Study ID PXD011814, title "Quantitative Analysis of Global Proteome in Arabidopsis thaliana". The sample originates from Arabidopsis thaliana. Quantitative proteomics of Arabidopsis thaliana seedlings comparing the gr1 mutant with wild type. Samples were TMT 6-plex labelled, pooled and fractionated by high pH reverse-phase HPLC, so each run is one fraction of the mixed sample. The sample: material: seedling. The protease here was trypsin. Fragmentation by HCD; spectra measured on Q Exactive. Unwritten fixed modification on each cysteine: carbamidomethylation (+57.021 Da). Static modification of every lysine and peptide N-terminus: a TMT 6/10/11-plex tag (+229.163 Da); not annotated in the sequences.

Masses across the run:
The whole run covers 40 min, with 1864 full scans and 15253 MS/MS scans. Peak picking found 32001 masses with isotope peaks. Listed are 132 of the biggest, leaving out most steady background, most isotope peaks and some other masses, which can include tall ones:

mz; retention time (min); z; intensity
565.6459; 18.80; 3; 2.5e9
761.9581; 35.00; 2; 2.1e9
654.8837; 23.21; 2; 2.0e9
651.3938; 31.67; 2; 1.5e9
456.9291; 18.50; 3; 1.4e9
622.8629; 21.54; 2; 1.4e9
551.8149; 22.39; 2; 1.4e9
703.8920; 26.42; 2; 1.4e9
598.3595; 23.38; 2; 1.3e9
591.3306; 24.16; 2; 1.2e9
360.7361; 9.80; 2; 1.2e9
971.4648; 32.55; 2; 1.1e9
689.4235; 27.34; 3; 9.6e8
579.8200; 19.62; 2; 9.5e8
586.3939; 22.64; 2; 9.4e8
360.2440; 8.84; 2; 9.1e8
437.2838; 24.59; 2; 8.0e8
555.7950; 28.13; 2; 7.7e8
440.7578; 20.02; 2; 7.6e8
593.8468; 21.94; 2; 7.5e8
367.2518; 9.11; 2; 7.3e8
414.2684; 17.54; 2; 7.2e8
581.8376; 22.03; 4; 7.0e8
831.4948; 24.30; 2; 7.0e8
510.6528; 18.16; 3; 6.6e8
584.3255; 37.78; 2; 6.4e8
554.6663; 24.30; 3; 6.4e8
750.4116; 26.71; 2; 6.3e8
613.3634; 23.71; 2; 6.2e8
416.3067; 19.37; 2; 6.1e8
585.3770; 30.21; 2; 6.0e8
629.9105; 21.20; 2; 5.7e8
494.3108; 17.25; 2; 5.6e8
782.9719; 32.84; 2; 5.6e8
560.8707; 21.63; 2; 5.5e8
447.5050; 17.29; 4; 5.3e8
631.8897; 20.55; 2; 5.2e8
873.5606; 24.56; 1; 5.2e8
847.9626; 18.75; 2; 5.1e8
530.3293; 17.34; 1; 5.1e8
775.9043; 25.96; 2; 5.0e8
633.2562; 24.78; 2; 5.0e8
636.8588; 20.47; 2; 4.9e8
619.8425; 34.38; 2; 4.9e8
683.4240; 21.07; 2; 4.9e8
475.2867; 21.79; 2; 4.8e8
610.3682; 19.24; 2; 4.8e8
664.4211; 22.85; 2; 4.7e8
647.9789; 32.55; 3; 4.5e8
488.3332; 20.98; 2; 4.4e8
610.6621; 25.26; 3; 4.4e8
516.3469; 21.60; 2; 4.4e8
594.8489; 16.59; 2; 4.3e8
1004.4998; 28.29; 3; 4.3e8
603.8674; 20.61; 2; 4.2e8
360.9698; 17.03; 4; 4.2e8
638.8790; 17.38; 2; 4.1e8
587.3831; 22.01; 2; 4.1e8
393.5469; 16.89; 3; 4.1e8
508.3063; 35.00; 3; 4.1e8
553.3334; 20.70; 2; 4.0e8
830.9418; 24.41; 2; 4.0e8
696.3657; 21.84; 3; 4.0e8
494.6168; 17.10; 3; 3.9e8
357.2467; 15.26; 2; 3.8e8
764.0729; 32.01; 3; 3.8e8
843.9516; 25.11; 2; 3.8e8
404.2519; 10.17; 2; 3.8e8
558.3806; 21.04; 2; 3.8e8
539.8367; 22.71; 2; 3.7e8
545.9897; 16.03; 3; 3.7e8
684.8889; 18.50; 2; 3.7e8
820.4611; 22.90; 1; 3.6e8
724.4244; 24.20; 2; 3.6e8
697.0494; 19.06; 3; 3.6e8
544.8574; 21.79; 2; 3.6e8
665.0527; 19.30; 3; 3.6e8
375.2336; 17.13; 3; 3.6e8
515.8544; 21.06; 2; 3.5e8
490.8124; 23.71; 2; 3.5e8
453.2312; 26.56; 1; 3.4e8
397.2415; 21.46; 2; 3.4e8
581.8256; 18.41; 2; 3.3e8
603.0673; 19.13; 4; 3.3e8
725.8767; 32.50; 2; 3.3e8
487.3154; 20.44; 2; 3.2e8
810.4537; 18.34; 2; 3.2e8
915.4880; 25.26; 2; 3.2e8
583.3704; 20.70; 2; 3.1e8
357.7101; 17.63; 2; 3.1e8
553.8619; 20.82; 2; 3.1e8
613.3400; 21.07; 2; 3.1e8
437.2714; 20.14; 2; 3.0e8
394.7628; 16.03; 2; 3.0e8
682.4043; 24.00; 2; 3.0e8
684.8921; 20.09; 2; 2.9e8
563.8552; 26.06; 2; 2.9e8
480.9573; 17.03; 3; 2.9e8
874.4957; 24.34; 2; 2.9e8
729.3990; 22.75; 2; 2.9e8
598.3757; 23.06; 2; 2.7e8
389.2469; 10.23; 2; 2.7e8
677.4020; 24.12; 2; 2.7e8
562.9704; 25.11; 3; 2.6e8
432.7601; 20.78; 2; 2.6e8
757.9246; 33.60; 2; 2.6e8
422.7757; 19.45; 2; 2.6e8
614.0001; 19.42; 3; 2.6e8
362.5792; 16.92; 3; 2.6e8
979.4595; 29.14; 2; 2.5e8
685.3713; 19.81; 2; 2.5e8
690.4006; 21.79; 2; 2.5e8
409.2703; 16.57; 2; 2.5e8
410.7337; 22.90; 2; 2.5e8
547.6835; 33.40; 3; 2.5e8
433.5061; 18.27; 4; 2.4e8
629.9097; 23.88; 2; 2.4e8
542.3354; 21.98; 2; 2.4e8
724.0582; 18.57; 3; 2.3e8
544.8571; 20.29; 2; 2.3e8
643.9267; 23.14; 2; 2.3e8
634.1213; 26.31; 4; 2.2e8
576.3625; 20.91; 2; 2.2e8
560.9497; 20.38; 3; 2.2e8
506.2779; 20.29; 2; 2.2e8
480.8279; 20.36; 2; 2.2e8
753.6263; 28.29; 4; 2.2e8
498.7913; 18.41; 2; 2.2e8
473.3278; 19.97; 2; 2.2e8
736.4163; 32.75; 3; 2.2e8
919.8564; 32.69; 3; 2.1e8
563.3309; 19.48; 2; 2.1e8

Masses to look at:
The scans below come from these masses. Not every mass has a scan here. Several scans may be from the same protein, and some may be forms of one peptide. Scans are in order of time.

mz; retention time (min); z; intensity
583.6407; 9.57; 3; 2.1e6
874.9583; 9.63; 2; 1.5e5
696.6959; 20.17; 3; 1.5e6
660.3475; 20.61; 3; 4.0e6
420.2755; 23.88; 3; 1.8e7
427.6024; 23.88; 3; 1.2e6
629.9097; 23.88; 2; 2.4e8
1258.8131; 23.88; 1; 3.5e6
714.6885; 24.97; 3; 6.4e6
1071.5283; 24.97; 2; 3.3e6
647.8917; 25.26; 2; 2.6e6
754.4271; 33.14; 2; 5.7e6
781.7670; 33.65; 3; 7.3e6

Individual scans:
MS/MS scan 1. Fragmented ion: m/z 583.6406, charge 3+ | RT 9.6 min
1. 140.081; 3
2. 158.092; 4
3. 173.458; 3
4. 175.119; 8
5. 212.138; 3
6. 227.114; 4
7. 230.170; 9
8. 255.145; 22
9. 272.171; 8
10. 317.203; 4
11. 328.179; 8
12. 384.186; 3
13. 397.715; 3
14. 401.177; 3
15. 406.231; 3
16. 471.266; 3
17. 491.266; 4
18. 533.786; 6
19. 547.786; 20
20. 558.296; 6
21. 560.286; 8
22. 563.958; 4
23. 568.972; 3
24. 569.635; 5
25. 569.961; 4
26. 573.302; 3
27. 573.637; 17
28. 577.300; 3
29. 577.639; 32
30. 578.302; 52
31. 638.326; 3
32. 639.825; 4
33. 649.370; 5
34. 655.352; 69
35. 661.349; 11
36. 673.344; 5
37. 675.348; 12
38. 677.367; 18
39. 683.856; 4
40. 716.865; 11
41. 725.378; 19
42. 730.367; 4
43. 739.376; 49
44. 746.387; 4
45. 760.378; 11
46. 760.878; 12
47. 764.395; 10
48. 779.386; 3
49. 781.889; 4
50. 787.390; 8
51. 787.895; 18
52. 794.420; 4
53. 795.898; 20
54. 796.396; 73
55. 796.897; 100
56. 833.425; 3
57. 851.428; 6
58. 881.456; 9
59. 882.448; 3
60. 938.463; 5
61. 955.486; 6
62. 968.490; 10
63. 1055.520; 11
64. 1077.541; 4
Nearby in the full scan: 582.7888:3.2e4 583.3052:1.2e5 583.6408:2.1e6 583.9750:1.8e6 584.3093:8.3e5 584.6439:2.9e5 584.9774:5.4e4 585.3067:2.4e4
Proposed peptides:
* SSSSVSSSRPSAQPR (very high)
Fragment assignments:
1. 140.081; 3 "n/a"
2. 158.092; 4 "y1-NH3"
3. 173.458; 3 "n/a"
4. 175.119; 8 "y1"
5. 212.138; 3 "n/a"
6. 227.114; 4 "n/a"
7. 230.170; 9 "whole tag"
8. 255.145; 22 "y2-NH3"
9. 272.171; 8 "y2"
10. 317.203; 4 "b1"
11. 328.179; 8 "y6²⁺"
12. 384.186; 3 "int. PSAQ"
13. 397.715; 3 "y7-NH3²⁺"
14. 401.177; 3 "n/a"
15. 406.231; 3 "y7²⁺"
16. 471.266; 3 "y4"
17. 491.266; 4 "b3"
18. 533.786; 6 "n/a"
19. 547.786; 20 "b9²⁺"
20. 558.296; 6 "y5"
21. 560.286; 8 "b4-H2O"
22. 563.958; 4 "n/a"
23. 568.972; 3 "n/a"
24. 569.635; 5 "n/a"
25. 569.961; 4 "n/a"
26. 573.302; 3 "n/a"
27. 573.637; 17 "n/a"
28. 577.300; 3 "y11-H2O²⁺"
29. 577.639; 32 "p-H2O³⁺"
30. 578.302; 52 "b4"
31. 638.326; 3 "y6-NH3"
32. 639.825; 4 "b11²⁺"
33. 649.370; 5 "a5"
34. 655.352; 69 "y6"
35. 661.349; 11 "n/a"
36. 673.344; 5 "y13²⁺"
37. 675.348; 12 "b12²⁺"
38. 677.367; 18 "b5"
39. 683.856; 4 "n/a"
40. 716.865; 11 "y14²⁺"
41. 725.378; 19 "n/a"
42. 730.367; 4 "b13-H2O²⁺"
43. 739.376; 49 "b13²⁺"
44. 746.387; 4 "b6-H2O"
45. 760.378; 11 "n/a"
46. 760.878; 12 "n/a"
47. 764.395; 10 "b6"
48. 779.386; 3 "b14-NH3²⁺"
49. 781.889; 4 "n/a"
50. 787.390; 8 "n/a"
51. 787.895; 18 "b14²⁺"
52. 794.420; 4 "y7-NH3"
53. 795.898; 20 "n/a"
54. 796.396; 73 "n/a"
55. 796.897; 100 "n/a"
56. 833.425; 3 "b7-H2O"
57. 851.428; 6 "b7"
58. 881.456; 9 "y8-NH3"
59. 882.448; 3 "n/a"
60. 938.463; 5 "b8"
61. 955.486; 6 "n/a"
62. 968.490; 10 "y9-NH3"
63. 1055.520; 11 "y10-NH3"
64. 1077.541; 4 "b9-NH3"

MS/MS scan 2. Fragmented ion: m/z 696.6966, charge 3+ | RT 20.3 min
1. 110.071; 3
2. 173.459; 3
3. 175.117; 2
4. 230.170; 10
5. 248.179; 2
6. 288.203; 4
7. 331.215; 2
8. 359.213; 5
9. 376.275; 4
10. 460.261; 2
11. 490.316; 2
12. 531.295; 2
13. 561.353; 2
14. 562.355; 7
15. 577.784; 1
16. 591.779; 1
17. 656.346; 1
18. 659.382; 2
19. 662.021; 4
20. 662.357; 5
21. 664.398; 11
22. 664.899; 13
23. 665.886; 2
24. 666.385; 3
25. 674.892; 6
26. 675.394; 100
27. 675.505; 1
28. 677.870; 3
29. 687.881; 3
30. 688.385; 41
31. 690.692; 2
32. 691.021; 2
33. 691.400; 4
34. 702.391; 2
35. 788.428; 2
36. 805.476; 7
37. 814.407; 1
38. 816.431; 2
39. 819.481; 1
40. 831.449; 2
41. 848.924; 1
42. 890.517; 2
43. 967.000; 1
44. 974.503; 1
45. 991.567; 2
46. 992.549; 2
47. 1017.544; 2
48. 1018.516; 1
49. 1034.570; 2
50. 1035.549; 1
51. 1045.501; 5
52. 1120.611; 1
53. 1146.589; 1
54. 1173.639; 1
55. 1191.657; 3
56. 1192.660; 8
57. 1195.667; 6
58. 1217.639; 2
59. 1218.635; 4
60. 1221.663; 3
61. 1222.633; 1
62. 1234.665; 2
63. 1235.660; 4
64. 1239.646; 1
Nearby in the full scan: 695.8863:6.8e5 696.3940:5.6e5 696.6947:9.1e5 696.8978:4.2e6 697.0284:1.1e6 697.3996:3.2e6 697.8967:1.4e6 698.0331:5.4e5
Proposed peptides:
* SVGEVDGGDHTPFAGGK (high)
Fragment assignments:
1. 110.071; 3 "imm. H"
2. 173.459; 3 "n/a"
3. 175.117; 2 "n/a"
4. 230.170; 10 "whole tag"
5. 248.179; 2 "n/a"
6. 288.203; 4 "n/a"
7. 331.215; 2 "n/a"
8. 359.213; 5 "n/a"
9. 376.275; 4 "y1"
10. 460.261; 2 "n/a"
11. 490.316; 2 "y3"
12. 531.295; 2 "n/a"
13. 561.353; 2 "y4"
14. 562.355; 7 "n/a"
15. 577.784; 1 "n/a"
16. 591.779; 1 "b10²⁺"
17. 656.346; 1 "n/a"
18. 659.382; 2 "n/a"
19. 662.021; 4 "n/a"
20. 662.357; 5 "n/a"
21. 664.398; 11 "n/a"
22. 664.899; 13 "n/a"
23. 665.886; 2 "n/a"
24. 666.385; 3 "n/a"
25. 674.892; 6 "n/a"
26. 675.394; 100 "n/a"
27. 675.505; 1 "n/a"
28. 677.870; 3 "n/a"
29. 687.881; 3 "n/a"
30. 688.385; 41 "n/a"
31. 690.692; 2 "p-H2O³⁺"
32. 691.021; 2 "p-NH3³⁺"
33. 691.400; 4 "y5-NH3"
34. 702.391; 2 "n/a"
35. 788.428; 2 "a6"
36. 805.476; 7 "y6"
37. 814.407; 1 "n/a"
38. 816.431; 2 "b6"
39. 819.481; 1 "n/a"
40. 831.449; 2 "n/a"
41. 848.924; 1 "n/a"
42. 890.517; 2 "n/a"
43. 967.000; 1 "n/a"
44. 974.503; 1 "n/a"
45. 991.567; 2 "n/a"
46. 992.549; 2 "n/a"
47. 1017.544; 2 "n/a"
48. 1018.516; 1 "n/a"
49. 1034.570; 2 "n/a"
50. 1035.549; 1 "n/a"
51. 1045.501; 5 "b9"
52. 1120.611; 1 "n/a"
53. 1146.589; 1 "n/a"
54. 1173.639; 1 "n/a"
55. 1191.657; 3 "n/a"
56. 1192.660; 8 "n/a"
57. 1195.667; 6 "n/a"
58. 1217.639; 2 "n/a"
59. 1218.635; 4 "n/a"
60. 1221.663; 3 "n/a"
61. 1222.633; 1 "n/a"
62. 1234.665; 2 "n/a"
63. 1235.660; 4 "n/a"
64. 1239.646; 1 "n/a"

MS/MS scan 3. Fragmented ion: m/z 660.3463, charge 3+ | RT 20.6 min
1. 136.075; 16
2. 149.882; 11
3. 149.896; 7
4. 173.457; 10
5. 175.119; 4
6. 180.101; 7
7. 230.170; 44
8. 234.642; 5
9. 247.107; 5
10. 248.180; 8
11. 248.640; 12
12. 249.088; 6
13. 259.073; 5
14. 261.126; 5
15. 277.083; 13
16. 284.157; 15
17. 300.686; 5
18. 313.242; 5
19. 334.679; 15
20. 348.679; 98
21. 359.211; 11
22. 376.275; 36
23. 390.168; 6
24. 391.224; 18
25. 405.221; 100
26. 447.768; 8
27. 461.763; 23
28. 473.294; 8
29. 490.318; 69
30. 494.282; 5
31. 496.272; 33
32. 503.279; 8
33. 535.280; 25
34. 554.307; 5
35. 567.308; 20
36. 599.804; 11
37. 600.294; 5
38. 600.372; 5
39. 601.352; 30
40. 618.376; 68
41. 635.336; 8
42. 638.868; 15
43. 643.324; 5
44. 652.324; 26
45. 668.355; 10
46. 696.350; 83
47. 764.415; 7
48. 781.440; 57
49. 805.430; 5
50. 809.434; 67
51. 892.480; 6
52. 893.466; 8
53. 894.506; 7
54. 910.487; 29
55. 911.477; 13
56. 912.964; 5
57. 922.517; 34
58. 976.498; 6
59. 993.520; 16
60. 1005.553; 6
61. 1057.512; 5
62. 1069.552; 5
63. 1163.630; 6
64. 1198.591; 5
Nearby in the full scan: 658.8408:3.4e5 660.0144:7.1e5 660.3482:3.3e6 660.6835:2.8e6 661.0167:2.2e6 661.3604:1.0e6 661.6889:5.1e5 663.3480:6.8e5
Proposed peptides:
* EHAELLM[+15.9949]EYQNK (very high)
Fragment assignments:
1. 136.075; 16 "imm. Y"
2. 149.882; 11 "n/a"
3. 149.896; 7 "n/a"
4. 173.457; 10 "n/a"
5. 175.119; 4 "n/a"
6. 180.101; 7 "n/a"
7. 230.170; 44 "whole tag"
8. 234.642; 5 "n/a"
9. 247.107; 5 "n/a"
10. 248.180; 8 "n/a"
11. 248.640; 12 "b2²⁺"
12. 249.088; 6 "int. M[+15.9949]E-CO"
13. 259.073; 5 "int. M[+15.9949]E-H2O"
14. 261.126; 5 "int. LM[+15.9949]"
15. 277.083; 13 "int. M[+15.9949]E"
16. 284.157; 15 "b3²⁺"
17. 300.686; 5 "n/a"
18. 313.242; 5 "n/a"
19. 334.679; 15 "n/a"
20. 348.679; 98 "b4²⁺"
21. 359.211; 11 "b1"
22. 376.275; 36 "y1"
23. 390.168; 6 "int. LM[+15.9949]E"
24. 391.224; 18 "y4²⁺"
25. 405.221; 100 "b5²⁺"
26. 447.768; 8 "n/a"
27. 461.763; 23 "b6²⁺"
28. 473.294; 8 "y2-NH3"
29. 490.318; 69 "y2"
30. 494.282; 5 "n/a"
31. 496.272; 33 "b2"
32. 503.279; 8 "n/a"
33. 535.280; 25 "b7²⁺"
34. 554.307; 5 "n/a"
35. 567.308; 20 "b3"
36. 599.804; 11 "b8²⁺"
37. 600.294; 5 "n/a"
38. 600.372; 5 "n/a"
39. 601.352; 30 "y3-NH3"
40. 618.376; 68 "y3"
41. 635.336; 8 "n/a"
42. 638.868; 15 "n/a"
43. 643.324; 5 "n/a"
44. 652.324; 26 "n/a"
45. 668.355; 10 "a4"
46. 696.350; 83 "b4"
47. 764.415; 7 "y4-NH3"
48. 781.440; 57 "y4"
49. 805.430; 5 "n/a"
50. 809.434; 67 "b5"
51. 892.480; 6 "n/a"
52. 893.466; 8 "n/a"
53. 894.506; 7 "n/a"
54. 910.487; 29 "y5"
55. 911.477; 13 "n/a"
56. 912.964; 5 "n/a"
57. 922.517; 34 "b6"
58. 976.498; 6 "n/a"
59. 993.520; 16 "y6-CH4SO"
60. 1005.553; 6 "b7-CH4SO"
61. 1057.512; 5 "y6"
62. 1069.552; 5 "b7"
63. 1163.630; 6 "n/a"
64. 1198.591; 5 "b8"

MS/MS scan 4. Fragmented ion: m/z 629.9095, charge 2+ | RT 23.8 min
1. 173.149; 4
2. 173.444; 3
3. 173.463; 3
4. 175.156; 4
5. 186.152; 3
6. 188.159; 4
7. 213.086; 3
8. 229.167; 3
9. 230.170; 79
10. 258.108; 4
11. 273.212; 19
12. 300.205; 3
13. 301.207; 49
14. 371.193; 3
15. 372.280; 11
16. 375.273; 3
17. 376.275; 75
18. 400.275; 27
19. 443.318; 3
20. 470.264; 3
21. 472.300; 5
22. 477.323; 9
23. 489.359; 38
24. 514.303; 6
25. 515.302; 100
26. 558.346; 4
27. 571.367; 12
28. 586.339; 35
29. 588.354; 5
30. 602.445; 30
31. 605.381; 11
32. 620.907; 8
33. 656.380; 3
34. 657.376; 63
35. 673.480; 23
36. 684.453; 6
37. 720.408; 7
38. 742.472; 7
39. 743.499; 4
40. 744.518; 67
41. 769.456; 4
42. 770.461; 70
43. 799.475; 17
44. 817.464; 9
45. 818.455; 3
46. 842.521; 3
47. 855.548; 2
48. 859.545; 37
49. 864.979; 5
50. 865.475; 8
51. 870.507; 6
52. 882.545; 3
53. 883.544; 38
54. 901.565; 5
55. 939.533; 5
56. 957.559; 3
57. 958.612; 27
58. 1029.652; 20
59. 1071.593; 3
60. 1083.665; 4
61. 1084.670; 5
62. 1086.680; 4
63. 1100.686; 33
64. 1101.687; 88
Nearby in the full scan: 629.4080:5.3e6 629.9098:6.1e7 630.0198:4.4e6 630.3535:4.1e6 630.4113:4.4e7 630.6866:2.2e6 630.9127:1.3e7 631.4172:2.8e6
Proposed peptides:
* AVDAALIK (very high)
Fragment assignments:
1. 173.149; 4 "n/a"
2. 173.444; 3 "n/a"
3. 173.463; 3 "n/a"
4. 175.156; 4 "n/a"
5. 186.152; 3 "n/a"
6. 188.159; 4 "n/a"
7. 213.086; 3 "n/a"
8. 229.167; 3 "n/a"
9. 230.170; 79 "whole tag"
10. 258.108; 4 "int. DAA"
11. 273.212; 19 "a1"
12. 300.205; 3 "n/a"
13. 301.207; 49 "b1"
14. 371.193; 3 "int. DAAL"
15. 372.280; 11 "a2"
16. 375.273; 3 "n/a"
17. 376.275; 75 "y1"
18. 400.275; 27 "b2"
19. 443.318; 3 "n/a"
20. 470.264; 3 "n/a"
21. 472.300; 5 "n/a"
22. 477.323; 9 "n/a"
23. 489.359; 38 "y2"
24. 514.303; 6 "n/a"
25. 515.302; 100 "b3"
26. 558.346; 4 "a4"
27. 571.367; 12 "n/a"
28. 586.339; 35 "b4"
29. 588.354; 5 "n/a"
30. 602.445; 30 "y3"
31. 605.381; 11 "n/a"
32. 620.907; 8 "p-H2O²⁺"
33. 656.380; 3 "n/a"
34. 657.376; 63 "b5"
35. 673.480; 23 "y4"
36. 684.453; 6 "n/a"
37. 720.408; 7 "n/a"
38. 742.472; 7 "n/a"
39. 743.499; 4 "n/a"
40. 744.518; 67 "y5"
41. 769.456; 4 "n/a"
42. 770.461; 70 "b6"
43. 799.475; 17 "n/a"
44. 817.464; 9 "n/a"
45. 818.455; 3 "n/a"
46. 842.521; 3 "y6-NH3"
47. 855.548; 2 "a7"
48. 859.545; 37 "y6"
49. 864.979; 5 "n/a"
50. 865.475; 8 "n/a"
51. 870.507; 6 "n/a"
52. 882.545; 3 "n/a"
53. 883.544; 38 "b7"
54. 901.565; 5 "n/a"
55. 939.533; 5 "n/a"
56. 957.559; 3 "n/a"
57. 958.612; 27 "y7"
58. 1029.652; 20 "n/a"
59. 1071.593; 3 "n/a"
60. 1083.665; 4 "n/a"
61. 1084.670; 5 "n/a"
62. 1086.680; 4 "n/a"
63. 1100.686; 33 "n/a"
64. 1101.687; 88 "n/a"

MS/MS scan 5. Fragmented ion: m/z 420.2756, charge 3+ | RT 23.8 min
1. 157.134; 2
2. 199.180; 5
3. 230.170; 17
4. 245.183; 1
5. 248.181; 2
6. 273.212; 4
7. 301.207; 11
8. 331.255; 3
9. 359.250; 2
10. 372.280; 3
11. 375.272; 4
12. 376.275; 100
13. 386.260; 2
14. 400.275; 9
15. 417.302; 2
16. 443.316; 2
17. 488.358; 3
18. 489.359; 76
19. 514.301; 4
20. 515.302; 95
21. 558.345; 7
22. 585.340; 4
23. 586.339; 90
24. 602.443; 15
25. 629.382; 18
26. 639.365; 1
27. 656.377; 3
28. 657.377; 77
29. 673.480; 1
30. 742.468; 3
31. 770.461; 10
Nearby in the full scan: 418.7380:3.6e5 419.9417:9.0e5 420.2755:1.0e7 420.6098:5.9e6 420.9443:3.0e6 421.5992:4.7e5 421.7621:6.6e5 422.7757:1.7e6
Same neutral mass as scan 4, at another charge and at about the same time. The peaks in common include scan 4's b3, b4, b5, b6, y1, y2, y3 and y4.
Proposed peptides:
* AVDAALIK (very high)
Fragment assignments:
1. 157.134; 2 "n/a"
2. 199.180; 5 "n/a"
3. 230.170; 17 "whole tag"
4. 245.183; 1 "y2²⁺"
5. 248.181; 2 "n/a"
6. 273.212; 4 "a1"
7. 301.207; 11 "b1"
8. 331.255; 3 "n/a"
9. 359.250; 2 "y1-NH3"
10. 372.280; 3 "a2"
11. 375.272; 4 "n/a"
12. 376.275; 100 "y1"
13. 386.260; 2 "n/a"
14. 400.275; 9 "b2"
15. 417.302; 2 "n/a"
16. 443.316; 2 "n/a"
17. 488.358; 3 "n/a"
18. 489.359; 76 "y2"
19. 514.301; 4 "n/a"
20. 515.302; 95 "b3"
21. 558.345; 7 "a4"
22. 585.340; 4 "n/a"
23. 586.339; 90 "b4"
24. 602.443; 15 "y3"
25. 629.382; 18 "a5"
26. 639.365; 1 "b5-H2O"
27. 656.377; 3 "n/a"
28. 657.377; 77 "b5"
29. 673.480; 1 "y4"
30. 742.468; 3 "a6"
31. 770.461; 10 "b6"

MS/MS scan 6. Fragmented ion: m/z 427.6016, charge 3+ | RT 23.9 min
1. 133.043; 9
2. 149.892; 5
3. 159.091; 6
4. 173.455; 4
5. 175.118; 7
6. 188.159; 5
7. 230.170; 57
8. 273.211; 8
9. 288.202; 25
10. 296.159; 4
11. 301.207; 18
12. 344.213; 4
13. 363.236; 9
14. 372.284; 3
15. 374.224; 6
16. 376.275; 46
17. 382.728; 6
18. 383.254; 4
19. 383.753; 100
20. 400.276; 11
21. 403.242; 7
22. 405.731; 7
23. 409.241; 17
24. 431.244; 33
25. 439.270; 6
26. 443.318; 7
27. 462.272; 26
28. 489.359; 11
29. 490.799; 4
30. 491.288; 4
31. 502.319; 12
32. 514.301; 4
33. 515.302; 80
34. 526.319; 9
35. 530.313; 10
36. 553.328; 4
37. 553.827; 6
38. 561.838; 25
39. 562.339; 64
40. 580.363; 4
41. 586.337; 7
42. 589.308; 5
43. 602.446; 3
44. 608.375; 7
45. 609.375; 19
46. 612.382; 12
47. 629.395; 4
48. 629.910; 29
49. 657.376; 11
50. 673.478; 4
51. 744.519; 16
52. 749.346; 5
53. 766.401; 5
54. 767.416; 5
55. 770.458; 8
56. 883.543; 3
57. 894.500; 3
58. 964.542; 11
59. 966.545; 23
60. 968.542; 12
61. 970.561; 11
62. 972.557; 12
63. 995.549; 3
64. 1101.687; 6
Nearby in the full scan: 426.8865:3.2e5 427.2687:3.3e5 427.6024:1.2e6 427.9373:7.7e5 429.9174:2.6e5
Proposed peptides:
* AVDAALIK with a sodium ion in place of a proton (+21.982 Da); the site is not settled (low)
Fragment assignments:
1. 133.043; 9 "n/a"
2. 149.892; 5 "n/a"
3. 159.091; 6 "n/a"
4. 173.455; 4 "n/a"
5. 175.118; 7 "n/a"
6. 188.159; 5 "n/a"
7. 230.170; 57 "whole tag"
8. 273.211; 8 "a1"
9. 288.202; 25 "n/a"
10. 296.159; 4 "n/a"
11. 301.207; 18 "b1"
12. 344.213; 4 "n/a"
13. 363.236; 9 "n/a"
14. 372.284; 3 "a2"
15. 374.224; 6 "n/a"
16. 376.275; 46 "y1"
17. 382.728; 6 "n/a"
18. 383.254; 4 "n/a"
19. 383.753; 100 "n/a"
20. 400.276; 11 "b2"
21. 403.242; 7 "n/a"
22. 405.731; 7 "n/a"
23. 409.241; 17 "n/a"
24. 431.244; 33 "n/a"
25. 439.270; 6 "n/a"
26. 443.318; 7 "n/a"
27. 462.272; 26 "n/a"
28. 489.359; 11 "y2"
29. 490.799; 4 "y7²⁺"
30. 491.288; 4 "n/a"
31. 502.319; 12 "n/a"
32. 514.301; 4 "n/a"
33. 515.302; 80 "n/a"
34. 526.319; 9 "n/a"
35. 530.313; 10 "n/a"
36. 553.328; 4 "n/a"
37. 553.827; 6 "n/a"
38. 561.838; 25 "n/a"
39. 562.339; 64 "n/a"
40. 580.363; 4 "n/a"
41. 586.337; 7 "n/a"
42. 589.308; 5 "n/a"
43. 602.446; 3 "y3"
44. 608.375; 7 "n/a"
45. 609.375; 19 "n/a"
46. 612.382; 12 "n/a"
47. 629.395; 4 "n/a"
48. 629.910; 29 "n/a"
49. 657.376; 11 "n/a"
50. 673.478; 4 "y4"
51. 744.519; 16 "y5"
52. 749.346; 5 "n/a"
53. 766.401; 5 "n/a"
54. 767.416; 5 "n/a"
55. 770.458; 8 "n/a"
56. 883.543; 3 "n/a"
57. 894.500; 3 "n/a"
58. 964.542; 11 "n/a"
59. 966.545; 23 "n/a"
60. 968.542; 12 "n/a"
61. 970.561; 11 "n/a"
62. 972.557; 12 "n/a"
63. 995.549; 3 "n/a"
64. 1101.687; 6 "n/a"

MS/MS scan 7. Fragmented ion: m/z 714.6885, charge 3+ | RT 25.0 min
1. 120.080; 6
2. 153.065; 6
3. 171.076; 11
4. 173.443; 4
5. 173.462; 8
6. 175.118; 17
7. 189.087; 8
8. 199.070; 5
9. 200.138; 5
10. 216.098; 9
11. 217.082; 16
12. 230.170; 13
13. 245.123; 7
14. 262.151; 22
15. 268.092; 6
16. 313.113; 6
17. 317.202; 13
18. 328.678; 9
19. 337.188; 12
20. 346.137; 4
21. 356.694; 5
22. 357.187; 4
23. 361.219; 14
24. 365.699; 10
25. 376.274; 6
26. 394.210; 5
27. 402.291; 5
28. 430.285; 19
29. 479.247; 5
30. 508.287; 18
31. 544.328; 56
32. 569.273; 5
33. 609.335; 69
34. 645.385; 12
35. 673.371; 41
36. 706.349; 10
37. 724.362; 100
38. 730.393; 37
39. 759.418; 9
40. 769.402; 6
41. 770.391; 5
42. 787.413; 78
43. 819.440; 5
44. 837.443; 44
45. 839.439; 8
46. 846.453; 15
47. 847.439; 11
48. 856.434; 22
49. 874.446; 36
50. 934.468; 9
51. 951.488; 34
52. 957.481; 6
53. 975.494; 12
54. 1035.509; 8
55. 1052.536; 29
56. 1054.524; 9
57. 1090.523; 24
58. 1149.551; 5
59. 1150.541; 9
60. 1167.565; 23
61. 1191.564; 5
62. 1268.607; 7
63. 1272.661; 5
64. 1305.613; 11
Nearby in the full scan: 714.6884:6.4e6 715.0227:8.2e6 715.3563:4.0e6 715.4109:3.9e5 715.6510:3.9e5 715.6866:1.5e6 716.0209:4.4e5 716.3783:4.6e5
Proposed peptides:
* SLNEGGSTDTNIDTFVSR (very high)
Fragment assignments:
1. 120.080; 6 "imm. F"
2. 153.065; 6 "n/a"
3. 171.076; 11 "int. ST-H2O"
4. 173.443; 4 "n/a"
5. 173.462; 8 "n/a"
6. 175.118; 17 "y1"
7. 189.087; 8 "int. ST"
8. 199.070; 5 "int. TD-H2O"
9. 200.138; 5 "n/a"
10. 216.098; 9 "int. TN"
11. 217.082; 16 "int. TD"
12. 230.170; 13 "whole tag"
13. 245.123; 7 "y2-NH3"
14. 262.151; 22 "y2"
15. 268.092; 6 "n/a"
16. 313.113; 6 "n/a"
17. 317.202; 13 "b1"
18. 328.678; 9 "n/a"
19. 337.188; 12 "n/a"
20. 346.137; 4 "n/a"
21. 356.694; 5 "n/a"
22. 357.187; 4 "n/a"
23. 361.219; 14 "y3"
24. 365.699; 10 "n/a"
25. 376.274; 6 "n/a"
26. 394.210; 5 "n/a"
27. 402.291; 5 "a2"
28. 430.285; 19 "b2"
29. 479.247; 5 "n/a"
30. 508.287; 18 "y4"
31. 544.328; 56 "b3"
32. 569.273; 5 "n/a"
33. 609.335; 69 "y5"
34. 645.385; 12 "n/a"
35. 673.371; 41 "b4"
36. 706.349; 10 "y6-H2O"
37. 724.362; 100 "y6"
38. 730.393; 37 "b5"
39. 759.418; 9 "a6"
40. 769.402; 6 "b6-H2O"
41. 770.391; 5 "b6-NH3"
42. 787.413; 78 "b6"
43. 819.440; 5 "y7-H2O"
44. 837.443; 44 "y7"
45. 839.439; 8 "n/a"
46. 846.453; 15 "a7"
47. 847.439; 11 "n/a"
48. 856.434; 22 "b7-H2O"
49. 874.446; 36 "b7"
50. 934.468; 9 "y8-NH3"
51. 951.488; 34 "y8"
52. 957.481; 6 "b8-H2O"
53. 975.494; 12 "b8"
54. 1035.509; 8 "y9-NH3"
55. 1052.536; 29 "y9"
56. 1054.524; 9 "n/a"
57. 1090.523; 24 "b9"
58. 1149.551; 5 "y10-H2O"
59. 1150.541; 9 "y10-NH3"
60. 1167.565; 23 "y10"
61. 1191.564; 5 "b10"
62. 1268.607; 7 "y11"
63. 1272.661; 5 "n/a"
64. 1305.613; 11 "b11"

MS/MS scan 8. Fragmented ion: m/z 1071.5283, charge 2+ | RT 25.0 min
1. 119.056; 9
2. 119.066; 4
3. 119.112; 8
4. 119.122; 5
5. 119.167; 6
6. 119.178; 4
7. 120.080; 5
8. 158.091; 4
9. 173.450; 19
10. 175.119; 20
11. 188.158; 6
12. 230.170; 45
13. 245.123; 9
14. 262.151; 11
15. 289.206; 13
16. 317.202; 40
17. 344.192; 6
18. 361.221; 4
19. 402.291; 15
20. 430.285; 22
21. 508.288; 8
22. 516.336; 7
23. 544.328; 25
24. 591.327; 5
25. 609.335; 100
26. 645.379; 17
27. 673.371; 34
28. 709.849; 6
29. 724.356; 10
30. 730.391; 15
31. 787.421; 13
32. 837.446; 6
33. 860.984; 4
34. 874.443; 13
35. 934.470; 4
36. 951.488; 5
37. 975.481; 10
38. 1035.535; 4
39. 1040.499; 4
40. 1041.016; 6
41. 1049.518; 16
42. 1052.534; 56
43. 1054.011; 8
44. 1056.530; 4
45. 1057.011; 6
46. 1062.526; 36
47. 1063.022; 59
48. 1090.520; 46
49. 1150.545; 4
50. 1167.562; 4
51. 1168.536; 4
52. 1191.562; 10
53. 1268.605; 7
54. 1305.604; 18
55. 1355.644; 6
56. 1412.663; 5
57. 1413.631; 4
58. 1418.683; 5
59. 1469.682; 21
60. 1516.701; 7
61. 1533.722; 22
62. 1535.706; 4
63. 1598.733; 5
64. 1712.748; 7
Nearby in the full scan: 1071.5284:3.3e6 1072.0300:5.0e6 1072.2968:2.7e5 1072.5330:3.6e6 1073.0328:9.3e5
The same neutral mass as scan 7, in a different charge state and at about the same time. Recurring here: that scan's y4, y5, y6, y7, y8, y9, y10 and y11.
Proposed peptides:
* SLNEGGSTDTNIDTFVSR (very high)
Fragment assignments:
1. 119.056; 9 "n/a"
2. 119.066; 4 "n/a"
3. 119.112; 8 "n/a"
4. 119.122; 5 "n/a"
5. 119.167; 6 "n/a"
6. 119.178; 4 "n/a"
7. 120.080; 5 "imm. F"
8. 158.091; 4 "y1-NH3"
9. 173.450; 19 "n/a"
10. 175.119; 20 "y1"
11. 188.158; 6 "n/a"
12. 230.170; 45 "whole tag"
13. 245.123; 9 "y2-NH3"
14. 262.151; 11 "y2"
15. 289.206; 13 "a1"
16. 317.202; 40 "b1"
17. 344.192; 6 "y3-NH3"
18. 361.221; 4 "y3"
19. 402.291; 15 "a2"
20. 430.285; 22 "b2"
21. 508.288; 8 "y4"
22. 516.336; 7 "a3"
23. 544.328; 25 "b3"
24. 591.327; 5 "y5-H2O"
25. 609.335; 100 "y5"
26. 645.379; 17 "a4"
27. 673.371; 34 "b4"
28. 709.849; 6 "n/a"
29. 724.356; 10 "y6"
30. 730.391; 15 "b5"
31. 787.421; 13 "b6"
32. 837.446; 6 "y7"
33. 860.984; 4 "n/a"
34. 874.443; 13 "b7"
35. 934.470; 4 "y8-NH3"
36. 951.488; 5 "y8"
37. 975.481; 10 "n/a"
38. 1035.535; 4 "n/a"
39. 1040.499; 4 "n/a"
40. 1041.016; 6 "n/a"
41. 1049.518; 16 "n/a"
42. 1052.534; 56 "y9"
43. 1054.011; 8 "n/a"
44. 1056.530; 4 "n/a"
45. 1057.011; 6 "n/a"
46. 1062.526; 36 "p-H2O²⁺"
47. 1063.022; 59 "p-NH3²⁺"
48. 1090.520; 46 "b9"
49. 1150.545; 4 "y10-NH3"
50. 1167.562; 4 "y10"
51. 1168.536; 4 "n/a"
52. 1191.562; 10 "b10"
53. 1268.605; 7 "y11"
54. 1305.604; 18 "b11"
55. 1355.644; 6 "y12"
56. 1412.663; 5 "y13"
57. 1413.631; 4 "n/a"
58. 1418.683; 5 "b12"
59. 1469.682; 21 "y14"
60. 1516.701; 7 "b13-NH3"
61. 1533.722; 22 "b13"
62. 1535.706; 4 "n/a"
63. 1598.733; 5 "y15"
64. 1712.748; 7 "n/a"

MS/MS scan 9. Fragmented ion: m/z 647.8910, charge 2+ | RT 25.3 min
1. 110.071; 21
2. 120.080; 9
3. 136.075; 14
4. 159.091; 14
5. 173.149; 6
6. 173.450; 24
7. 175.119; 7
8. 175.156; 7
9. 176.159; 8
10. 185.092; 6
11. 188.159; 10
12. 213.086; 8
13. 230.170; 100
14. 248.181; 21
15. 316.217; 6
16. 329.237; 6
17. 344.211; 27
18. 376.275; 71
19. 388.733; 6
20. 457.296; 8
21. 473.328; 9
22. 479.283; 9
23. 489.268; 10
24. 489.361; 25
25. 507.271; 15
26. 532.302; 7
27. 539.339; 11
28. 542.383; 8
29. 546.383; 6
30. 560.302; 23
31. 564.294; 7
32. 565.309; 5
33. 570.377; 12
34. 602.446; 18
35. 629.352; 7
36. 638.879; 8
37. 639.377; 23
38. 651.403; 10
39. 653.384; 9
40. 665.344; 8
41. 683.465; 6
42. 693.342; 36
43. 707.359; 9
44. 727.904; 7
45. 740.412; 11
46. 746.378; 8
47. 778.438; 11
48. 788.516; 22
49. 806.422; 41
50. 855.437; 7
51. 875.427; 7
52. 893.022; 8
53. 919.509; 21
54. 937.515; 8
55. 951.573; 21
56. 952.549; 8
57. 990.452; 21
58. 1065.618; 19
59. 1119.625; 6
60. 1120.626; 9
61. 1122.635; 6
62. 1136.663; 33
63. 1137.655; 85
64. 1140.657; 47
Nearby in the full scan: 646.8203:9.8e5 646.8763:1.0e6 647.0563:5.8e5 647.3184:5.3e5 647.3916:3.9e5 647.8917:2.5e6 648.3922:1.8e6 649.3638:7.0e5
Proposed peptides:
* NYGELLK (very high)
Fragment assignments:
1. 110.071; 21 "n/a"
2. 120.080; 9 "n/a"
3. 136.075; 14 "imm. Y"
4. 159.091; 14 "n/a"
5. 173.149; 6 "n/a"
6. 173.450; 24 "n/a"
7. 175.119; 7 "n/a"
8. 175.156; 7 "n/a"
9. 176.159; 8 "n/a"
10. 185.092; 6 "n/a"
11. 188.159; 10 "n/a"
12. 213.086; 8 "n/a"
13. 230.170; 100 "whole tag"
14. 248.181; 21 "n/a"
15. 316.217; 6 "a1"
16. 329.237; 6 "n/a"
17. 344.211; 27 "b1"
18. 376.275; 71 "y1"
19. 388.733; 6 "n/a"
20. 457.296; 8 "n/a"
21. 473.328; 9 "n/a"
22. 479.283; 9 "a2"
23. 489.268; 10 "b2-H2O"
24. 489.361; 25 "y2"
25. 507.271; 15 "b2"
26. 532.302; 7 "n/a"
27. 539.339; 11 "n/a"
28. 542.383; 8 "n/a"
29. 546.383; 6 "n/a"
30. 560.302; 23 "n/a"
31. 564.294; 7 "b3"
32. 565.309; 5 "n/a"
33. 570.377; 12 "n/a"
34. 602.446; 18 "y3"
35. 629.352; 7 "n/a"
36. 638.879; 8 "p-H2O²⁺"
37. 639.377; 23 "p-NH3²⁺"
38. 651.403; 10 "n/a"
39. 653.384; 9 "n/a"
40. 665.344; 8 "a4"
41. 683.465; 6 "n/a"
42. 693.342; 36 "b4"
43. 707.359; 9 "n/a"
44. 727.904; 7 "n/a"
45. 740.412; 11 "n/a"
46. 746.378; 8 "n/a"
47. 778.438; 11 "n/a"
48. 788.516; 22 "y5"
49. 806.422; 41 "b5"
50. 855.437; 7 "n/a"
51. 875.427; 7 "n/a"
52. 893.022; 8 "n/a"
53. 919.509; 21 "b6"
54. 937.515; 8 "n/a"
55. 951.573; 21 "y6"
56. 952.549; 8 "n/a"
57. 990.452; 21 "n/a"
58. 1065.618; 19 "n/a"
59. 1119.625; 6 "n/a"
60. 1120.626; 9 "n/a"
61. 1122.635; 6 "n/a"
62. 1136.663; 33 "n/a"
63. 1137.655; 85 "n/a"
64. 1140.657; 47 "n/a"

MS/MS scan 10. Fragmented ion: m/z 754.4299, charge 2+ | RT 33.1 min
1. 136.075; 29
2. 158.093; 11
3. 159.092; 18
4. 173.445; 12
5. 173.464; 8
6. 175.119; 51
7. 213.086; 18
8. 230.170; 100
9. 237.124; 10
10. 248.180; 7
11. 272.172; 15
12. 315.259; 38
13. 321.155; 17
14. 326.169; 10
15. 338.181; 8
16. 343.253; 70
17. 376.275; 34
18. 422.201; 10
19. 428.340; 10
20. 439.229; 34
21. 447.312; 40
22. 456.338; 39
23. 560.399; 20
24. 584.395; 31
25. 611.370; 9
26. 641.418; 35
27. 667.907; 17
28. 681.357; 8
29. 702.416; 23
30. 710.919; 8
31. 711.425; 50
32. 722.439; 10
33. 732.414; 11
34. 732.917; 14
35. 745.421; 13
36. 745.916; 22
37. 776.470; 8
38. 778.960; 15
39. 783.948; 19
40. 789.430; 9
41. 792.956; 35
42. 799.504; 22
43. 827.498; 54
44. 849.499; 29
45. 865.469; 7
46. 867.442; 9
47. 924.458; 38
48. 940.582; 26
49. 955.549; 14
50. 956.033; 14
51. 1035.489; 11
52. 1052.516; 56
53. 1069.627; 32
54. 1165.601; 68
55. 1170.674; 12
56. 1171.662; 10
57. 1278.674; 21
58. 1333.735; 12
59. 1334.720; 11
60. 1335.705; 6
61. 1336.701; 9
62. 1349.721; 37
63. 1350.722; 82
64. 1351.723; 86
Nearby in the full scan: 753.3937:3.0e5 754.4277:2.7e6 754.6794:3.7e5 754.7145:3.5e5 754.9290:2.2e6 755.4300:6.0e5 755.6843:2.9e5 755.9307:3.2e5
Proposed peptides:
* LIQGWIETYR (very high)
Fragment assignments:
1. 136.075; 29 "imm. Y"
2. 158.093; 11 "y1-NH3"
3. 159.092; 18 "imm. W"
4. 173.445; 12 "n/a"
5. 173.464; 8 "n/a"
6. 175.119; 51 "y1"
7. 213.086; 18 "n/a"
8. 230.170; 100 "whole tag"
9. 237.124; 10 "n/a"
10. 248.180; 7 "n/a"
11. 272.172; 15 "n/a"
12. 315.259; 38 "a1"
13. 321.155; 17 "y2-NH3"
14. 326.169; 10 "n/a"
15. 338.181; 8 "y2"
16. 343.253; 70 "b1"
17. 376.275; 34 "n/a"
18. 422.201; 10 "y3-NH3"
19. 428.340; 10 "a2"
20. 439.229; 34 "y3"
21. 447.312; 40 "n/a"
22. 456.338; 39 "b2"
23. 560.399; 20 "n/a"
24. 584.395; 31 "b3"
25. 611.370; 9 "n/a"
26. 641.418; 35 "b4"
27. 667.907; 17 "n/a"
28. 681.357; 8 "y5"
29. 702.416; 23 "n/a"
30. 710.919; 8 "n/a"
31. 711.425; 50 "n/a"
32. 722.439; 10 "n/a"
33. 732.414; 11 "n/a"
34. 732.917; 14 "n/a"
35. 745.421; 13 "p-H2O²⁺"
36. 745.916; 22 "p-NH3²⁺"
37. 776.470; 8 "n/a"
38. 778.960; 15 "n/a"
39. 783.948; 19 "n/a"
40. 789.430; 9 "n/a"
41. 792.956; 35 "n/a"
42. 799.504; 22 "a5"
43. 827.498; 54 "b5"
44. 849.499; 29 "n/a"
45. 865.469; 7 "n/a"
46. 867.442; 9 "y6"
47. 924.458; 38 "y7"
48. 940.582; 26 "b6"
49. 955.549; 14 "n/a"
50. 956.033; 14 "n/a"
51. 1035.489; 11 "y8-NH3"
52. 1052.516; 56 "y8"
53. 1069.627; 32 "b7"
54. 1165.601; 68 "y9"
55. 1170.674; 12 "b8"
56. 1171.662; 10 "n/a"
57. 1278.674; 21 "n/a"
58. 1333.735; 12 "b9"
59. 1334.720; 11 "n/a"
60. 1335.705; 6 "n/a"
61. 1336.701; 9 "n/a"
62. 1349.721; 37 "n/a"
63. 1350.722; 82 "n/a"
64. 1351.723; 86 "n/a"

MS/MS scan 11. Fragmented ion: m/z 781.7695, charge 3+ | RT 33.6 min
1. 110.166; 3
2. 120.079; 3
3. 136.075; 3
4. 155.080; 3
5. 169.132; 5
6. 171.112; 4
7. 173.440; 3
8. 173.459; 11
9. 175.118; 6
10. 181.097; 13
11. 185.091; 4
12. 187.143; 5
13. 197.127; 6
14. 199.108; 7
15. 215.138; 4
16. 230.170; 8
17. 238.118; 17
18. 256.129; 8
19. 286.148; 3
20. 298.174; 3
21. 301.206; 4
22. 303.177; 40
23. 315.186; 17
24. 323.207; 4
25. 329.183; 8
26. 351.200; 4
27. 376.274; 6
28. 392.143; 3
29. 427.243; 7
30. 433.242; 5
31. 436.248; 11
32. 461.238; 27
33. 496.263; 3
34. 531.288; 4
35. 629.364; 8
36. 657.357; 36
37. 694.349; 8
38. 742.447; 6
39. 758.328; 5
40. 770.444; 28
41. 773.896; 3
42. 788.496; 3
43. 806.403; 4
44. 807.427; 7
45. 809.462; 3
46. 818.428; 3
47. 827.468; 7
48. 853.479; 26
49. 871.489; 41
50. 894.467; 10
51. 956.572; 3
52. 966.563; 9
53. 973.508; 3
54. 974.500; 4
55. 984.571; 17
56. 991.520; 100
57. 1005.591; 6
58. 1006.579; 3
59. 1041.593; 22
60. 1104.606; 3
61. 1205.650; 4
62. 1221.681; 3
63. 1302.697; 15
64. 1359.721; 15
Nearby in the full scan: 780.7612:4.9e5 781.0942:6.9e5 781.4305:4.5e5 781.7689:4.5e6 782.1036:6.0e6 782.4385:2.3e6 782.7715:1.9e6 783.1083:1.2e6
Proposed peptides:
* ACPVLTIGPTIPSIYLDQR (very high)
Fragment assignments:
1. 110.166; 3 "n/a"
2. 120.079; 3 "n/a"
3. 136.075; 3 "imm. Y"
4. 155.080; 3 "int. GP"
5. 169.132; 5 "int. PV-CO"
6. 171.112; 4 "int. IG"
7. 173.440; 3 "n/a"
8. 173.459; 11 "n/a"
9. 175.118; 6 "y1"
10. 181.097; 13 "int. PT-H2O"
11. 185.091; 4 "int. PS"
12. 187.143; 5 "int. LT-CO"
13. 197.127; 6 "int. PV"
14. 199.108; 7 "int. PT"
15. 215.138; 4 "int. LT"
16. 230.170; 8 "whole tag"
17. 238.118; 17 "int. GPT-H2O"
18. 256.129; 8 "int. GPT"
19. 286.148; 3 "y2-NH3"
20. 298.174; 3 "int. IPS"
21. 301.206; 4 "b1"
22. 303.177; 40 "y2"
23. 315.186; 17 "n/a"
24. 323.207; 4 "n/a"
25. 329.183; 8 "n/a"
26. 351.200; 4 "n/a"
27. 376.274; 6 "n/a"
28. 392.143; 3 "n/a"
29. 427.243; 7 "n/a"
30. 433.242; 5 "a2"
31. 436.248; 11 "n/a"
32. 461.238; 27 "b2"
33. 496.263; 3 "y8²⁺"
34. 531.288; 4 "y4"
35. 629.364; 8 "a4"
36. 657.357; 36 "b4"
37. 694.349; 8 "y5"
38. 742.447; 6 "a5"
39. 758.328; 5 "n/a"
40. 770.444; 28 "b5"
41. 773.896; 3 "n/a"
42. 788.496; 3 "n/a"
43. 806.403; 4 "n/a"
44. 807.427; 7 "y6"
45. 809.462; 3 "n/a"
46. 818.428; 3 "n/a"
47. 827.468; 7 "n/a"
48. 853.479; 26 "b6-H2O"
49. 871.489; 41 "b6"
50. 894.467; 10 "y7"
51. 956.572; 3 "a7"
52. 966.563; 9 "b7-H2O"
53. 973.508; 3 "y8-H2O"
54. 974.500; 4 "y8-NH3"
55. 984.571; 17 "b7"
56. 991.520; 100 "y8"
57. 1005.591; 6 "n/a"
58. 1006.579; 3 "n/a"
59. 1041.593; 22 "b8"
60. 1104.606; 3 "y9"
61. 1205.650; 4 "y10"
62. 1221.681; 3 "b10-H2O"
63. 1302.697; 15 "y11"
64. 1359.721; 15 "y12"

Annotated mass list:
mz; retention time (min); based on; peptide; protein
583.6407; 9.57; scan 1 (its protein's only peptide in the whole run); SSSSVSSSRPSAQPR; VTE3 (rests on one peptide)
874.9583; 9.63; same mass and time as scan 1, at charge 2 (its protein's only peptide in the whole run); SSSSVSSSRPSAQPR; VTE3 (rests on one peptide)
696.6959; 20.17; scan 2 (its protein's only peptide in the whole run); SVGEVDGGDHTPFAGGK; hypothetical protein (A0A178UGH0) (rests on one peptide)
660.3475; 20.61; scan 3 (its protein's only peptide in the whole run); EHAELLM[+15.9949]EYQNK; FER3 (rests on one peptide)
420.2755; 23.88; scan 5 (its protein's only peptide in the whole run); AVDAALIK; RPL6B (or a close relative) (rests on one peptide)
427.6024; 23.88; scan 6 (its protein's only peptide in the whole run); AVDAALIK, carrying a sodium ion in place of a proton (+21.982 Da) at an undetermined site (only a guess); RPL6B (or a close relative), if the peptide is right (rests on one peptide)
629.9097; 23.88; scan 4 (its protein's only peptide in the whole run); AVDAALIK; RPL6B (or a close relative) (rests on one peptide)
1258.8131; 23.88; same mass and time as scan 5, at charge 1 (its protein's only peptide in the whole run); AVDAALIK; RPL6B (or a close relative) (rests on one peptide)
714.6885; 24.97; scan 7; SLNEGGSTDTNIDTFVSR; UGT74F2
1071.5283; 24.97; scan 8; SLNEGGSTDTNIDTFVSR; UGT74F2
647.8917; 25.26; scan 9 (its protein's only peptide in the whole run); NYGELLK; Uncharacterized protein (A0A654FV30) (rests on one peptide)
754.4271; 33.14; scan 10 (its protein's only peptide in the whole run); LIQGWIETYR; 2-oxoglutarate dehydrogenase, mitochondrial (A0A7G2FPY4) (rests on one peptide)
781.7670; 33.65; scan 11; ACPVLTIGPTIPSIYLDQR; UGT74F2

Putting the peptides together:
- Scans 7, 8 and 11: 2 peptides of UDP-glycosyltransferase 74F2 (UGT74F2, O22822). These scans cover residues 216-234 and 428-445 of its 449 residues.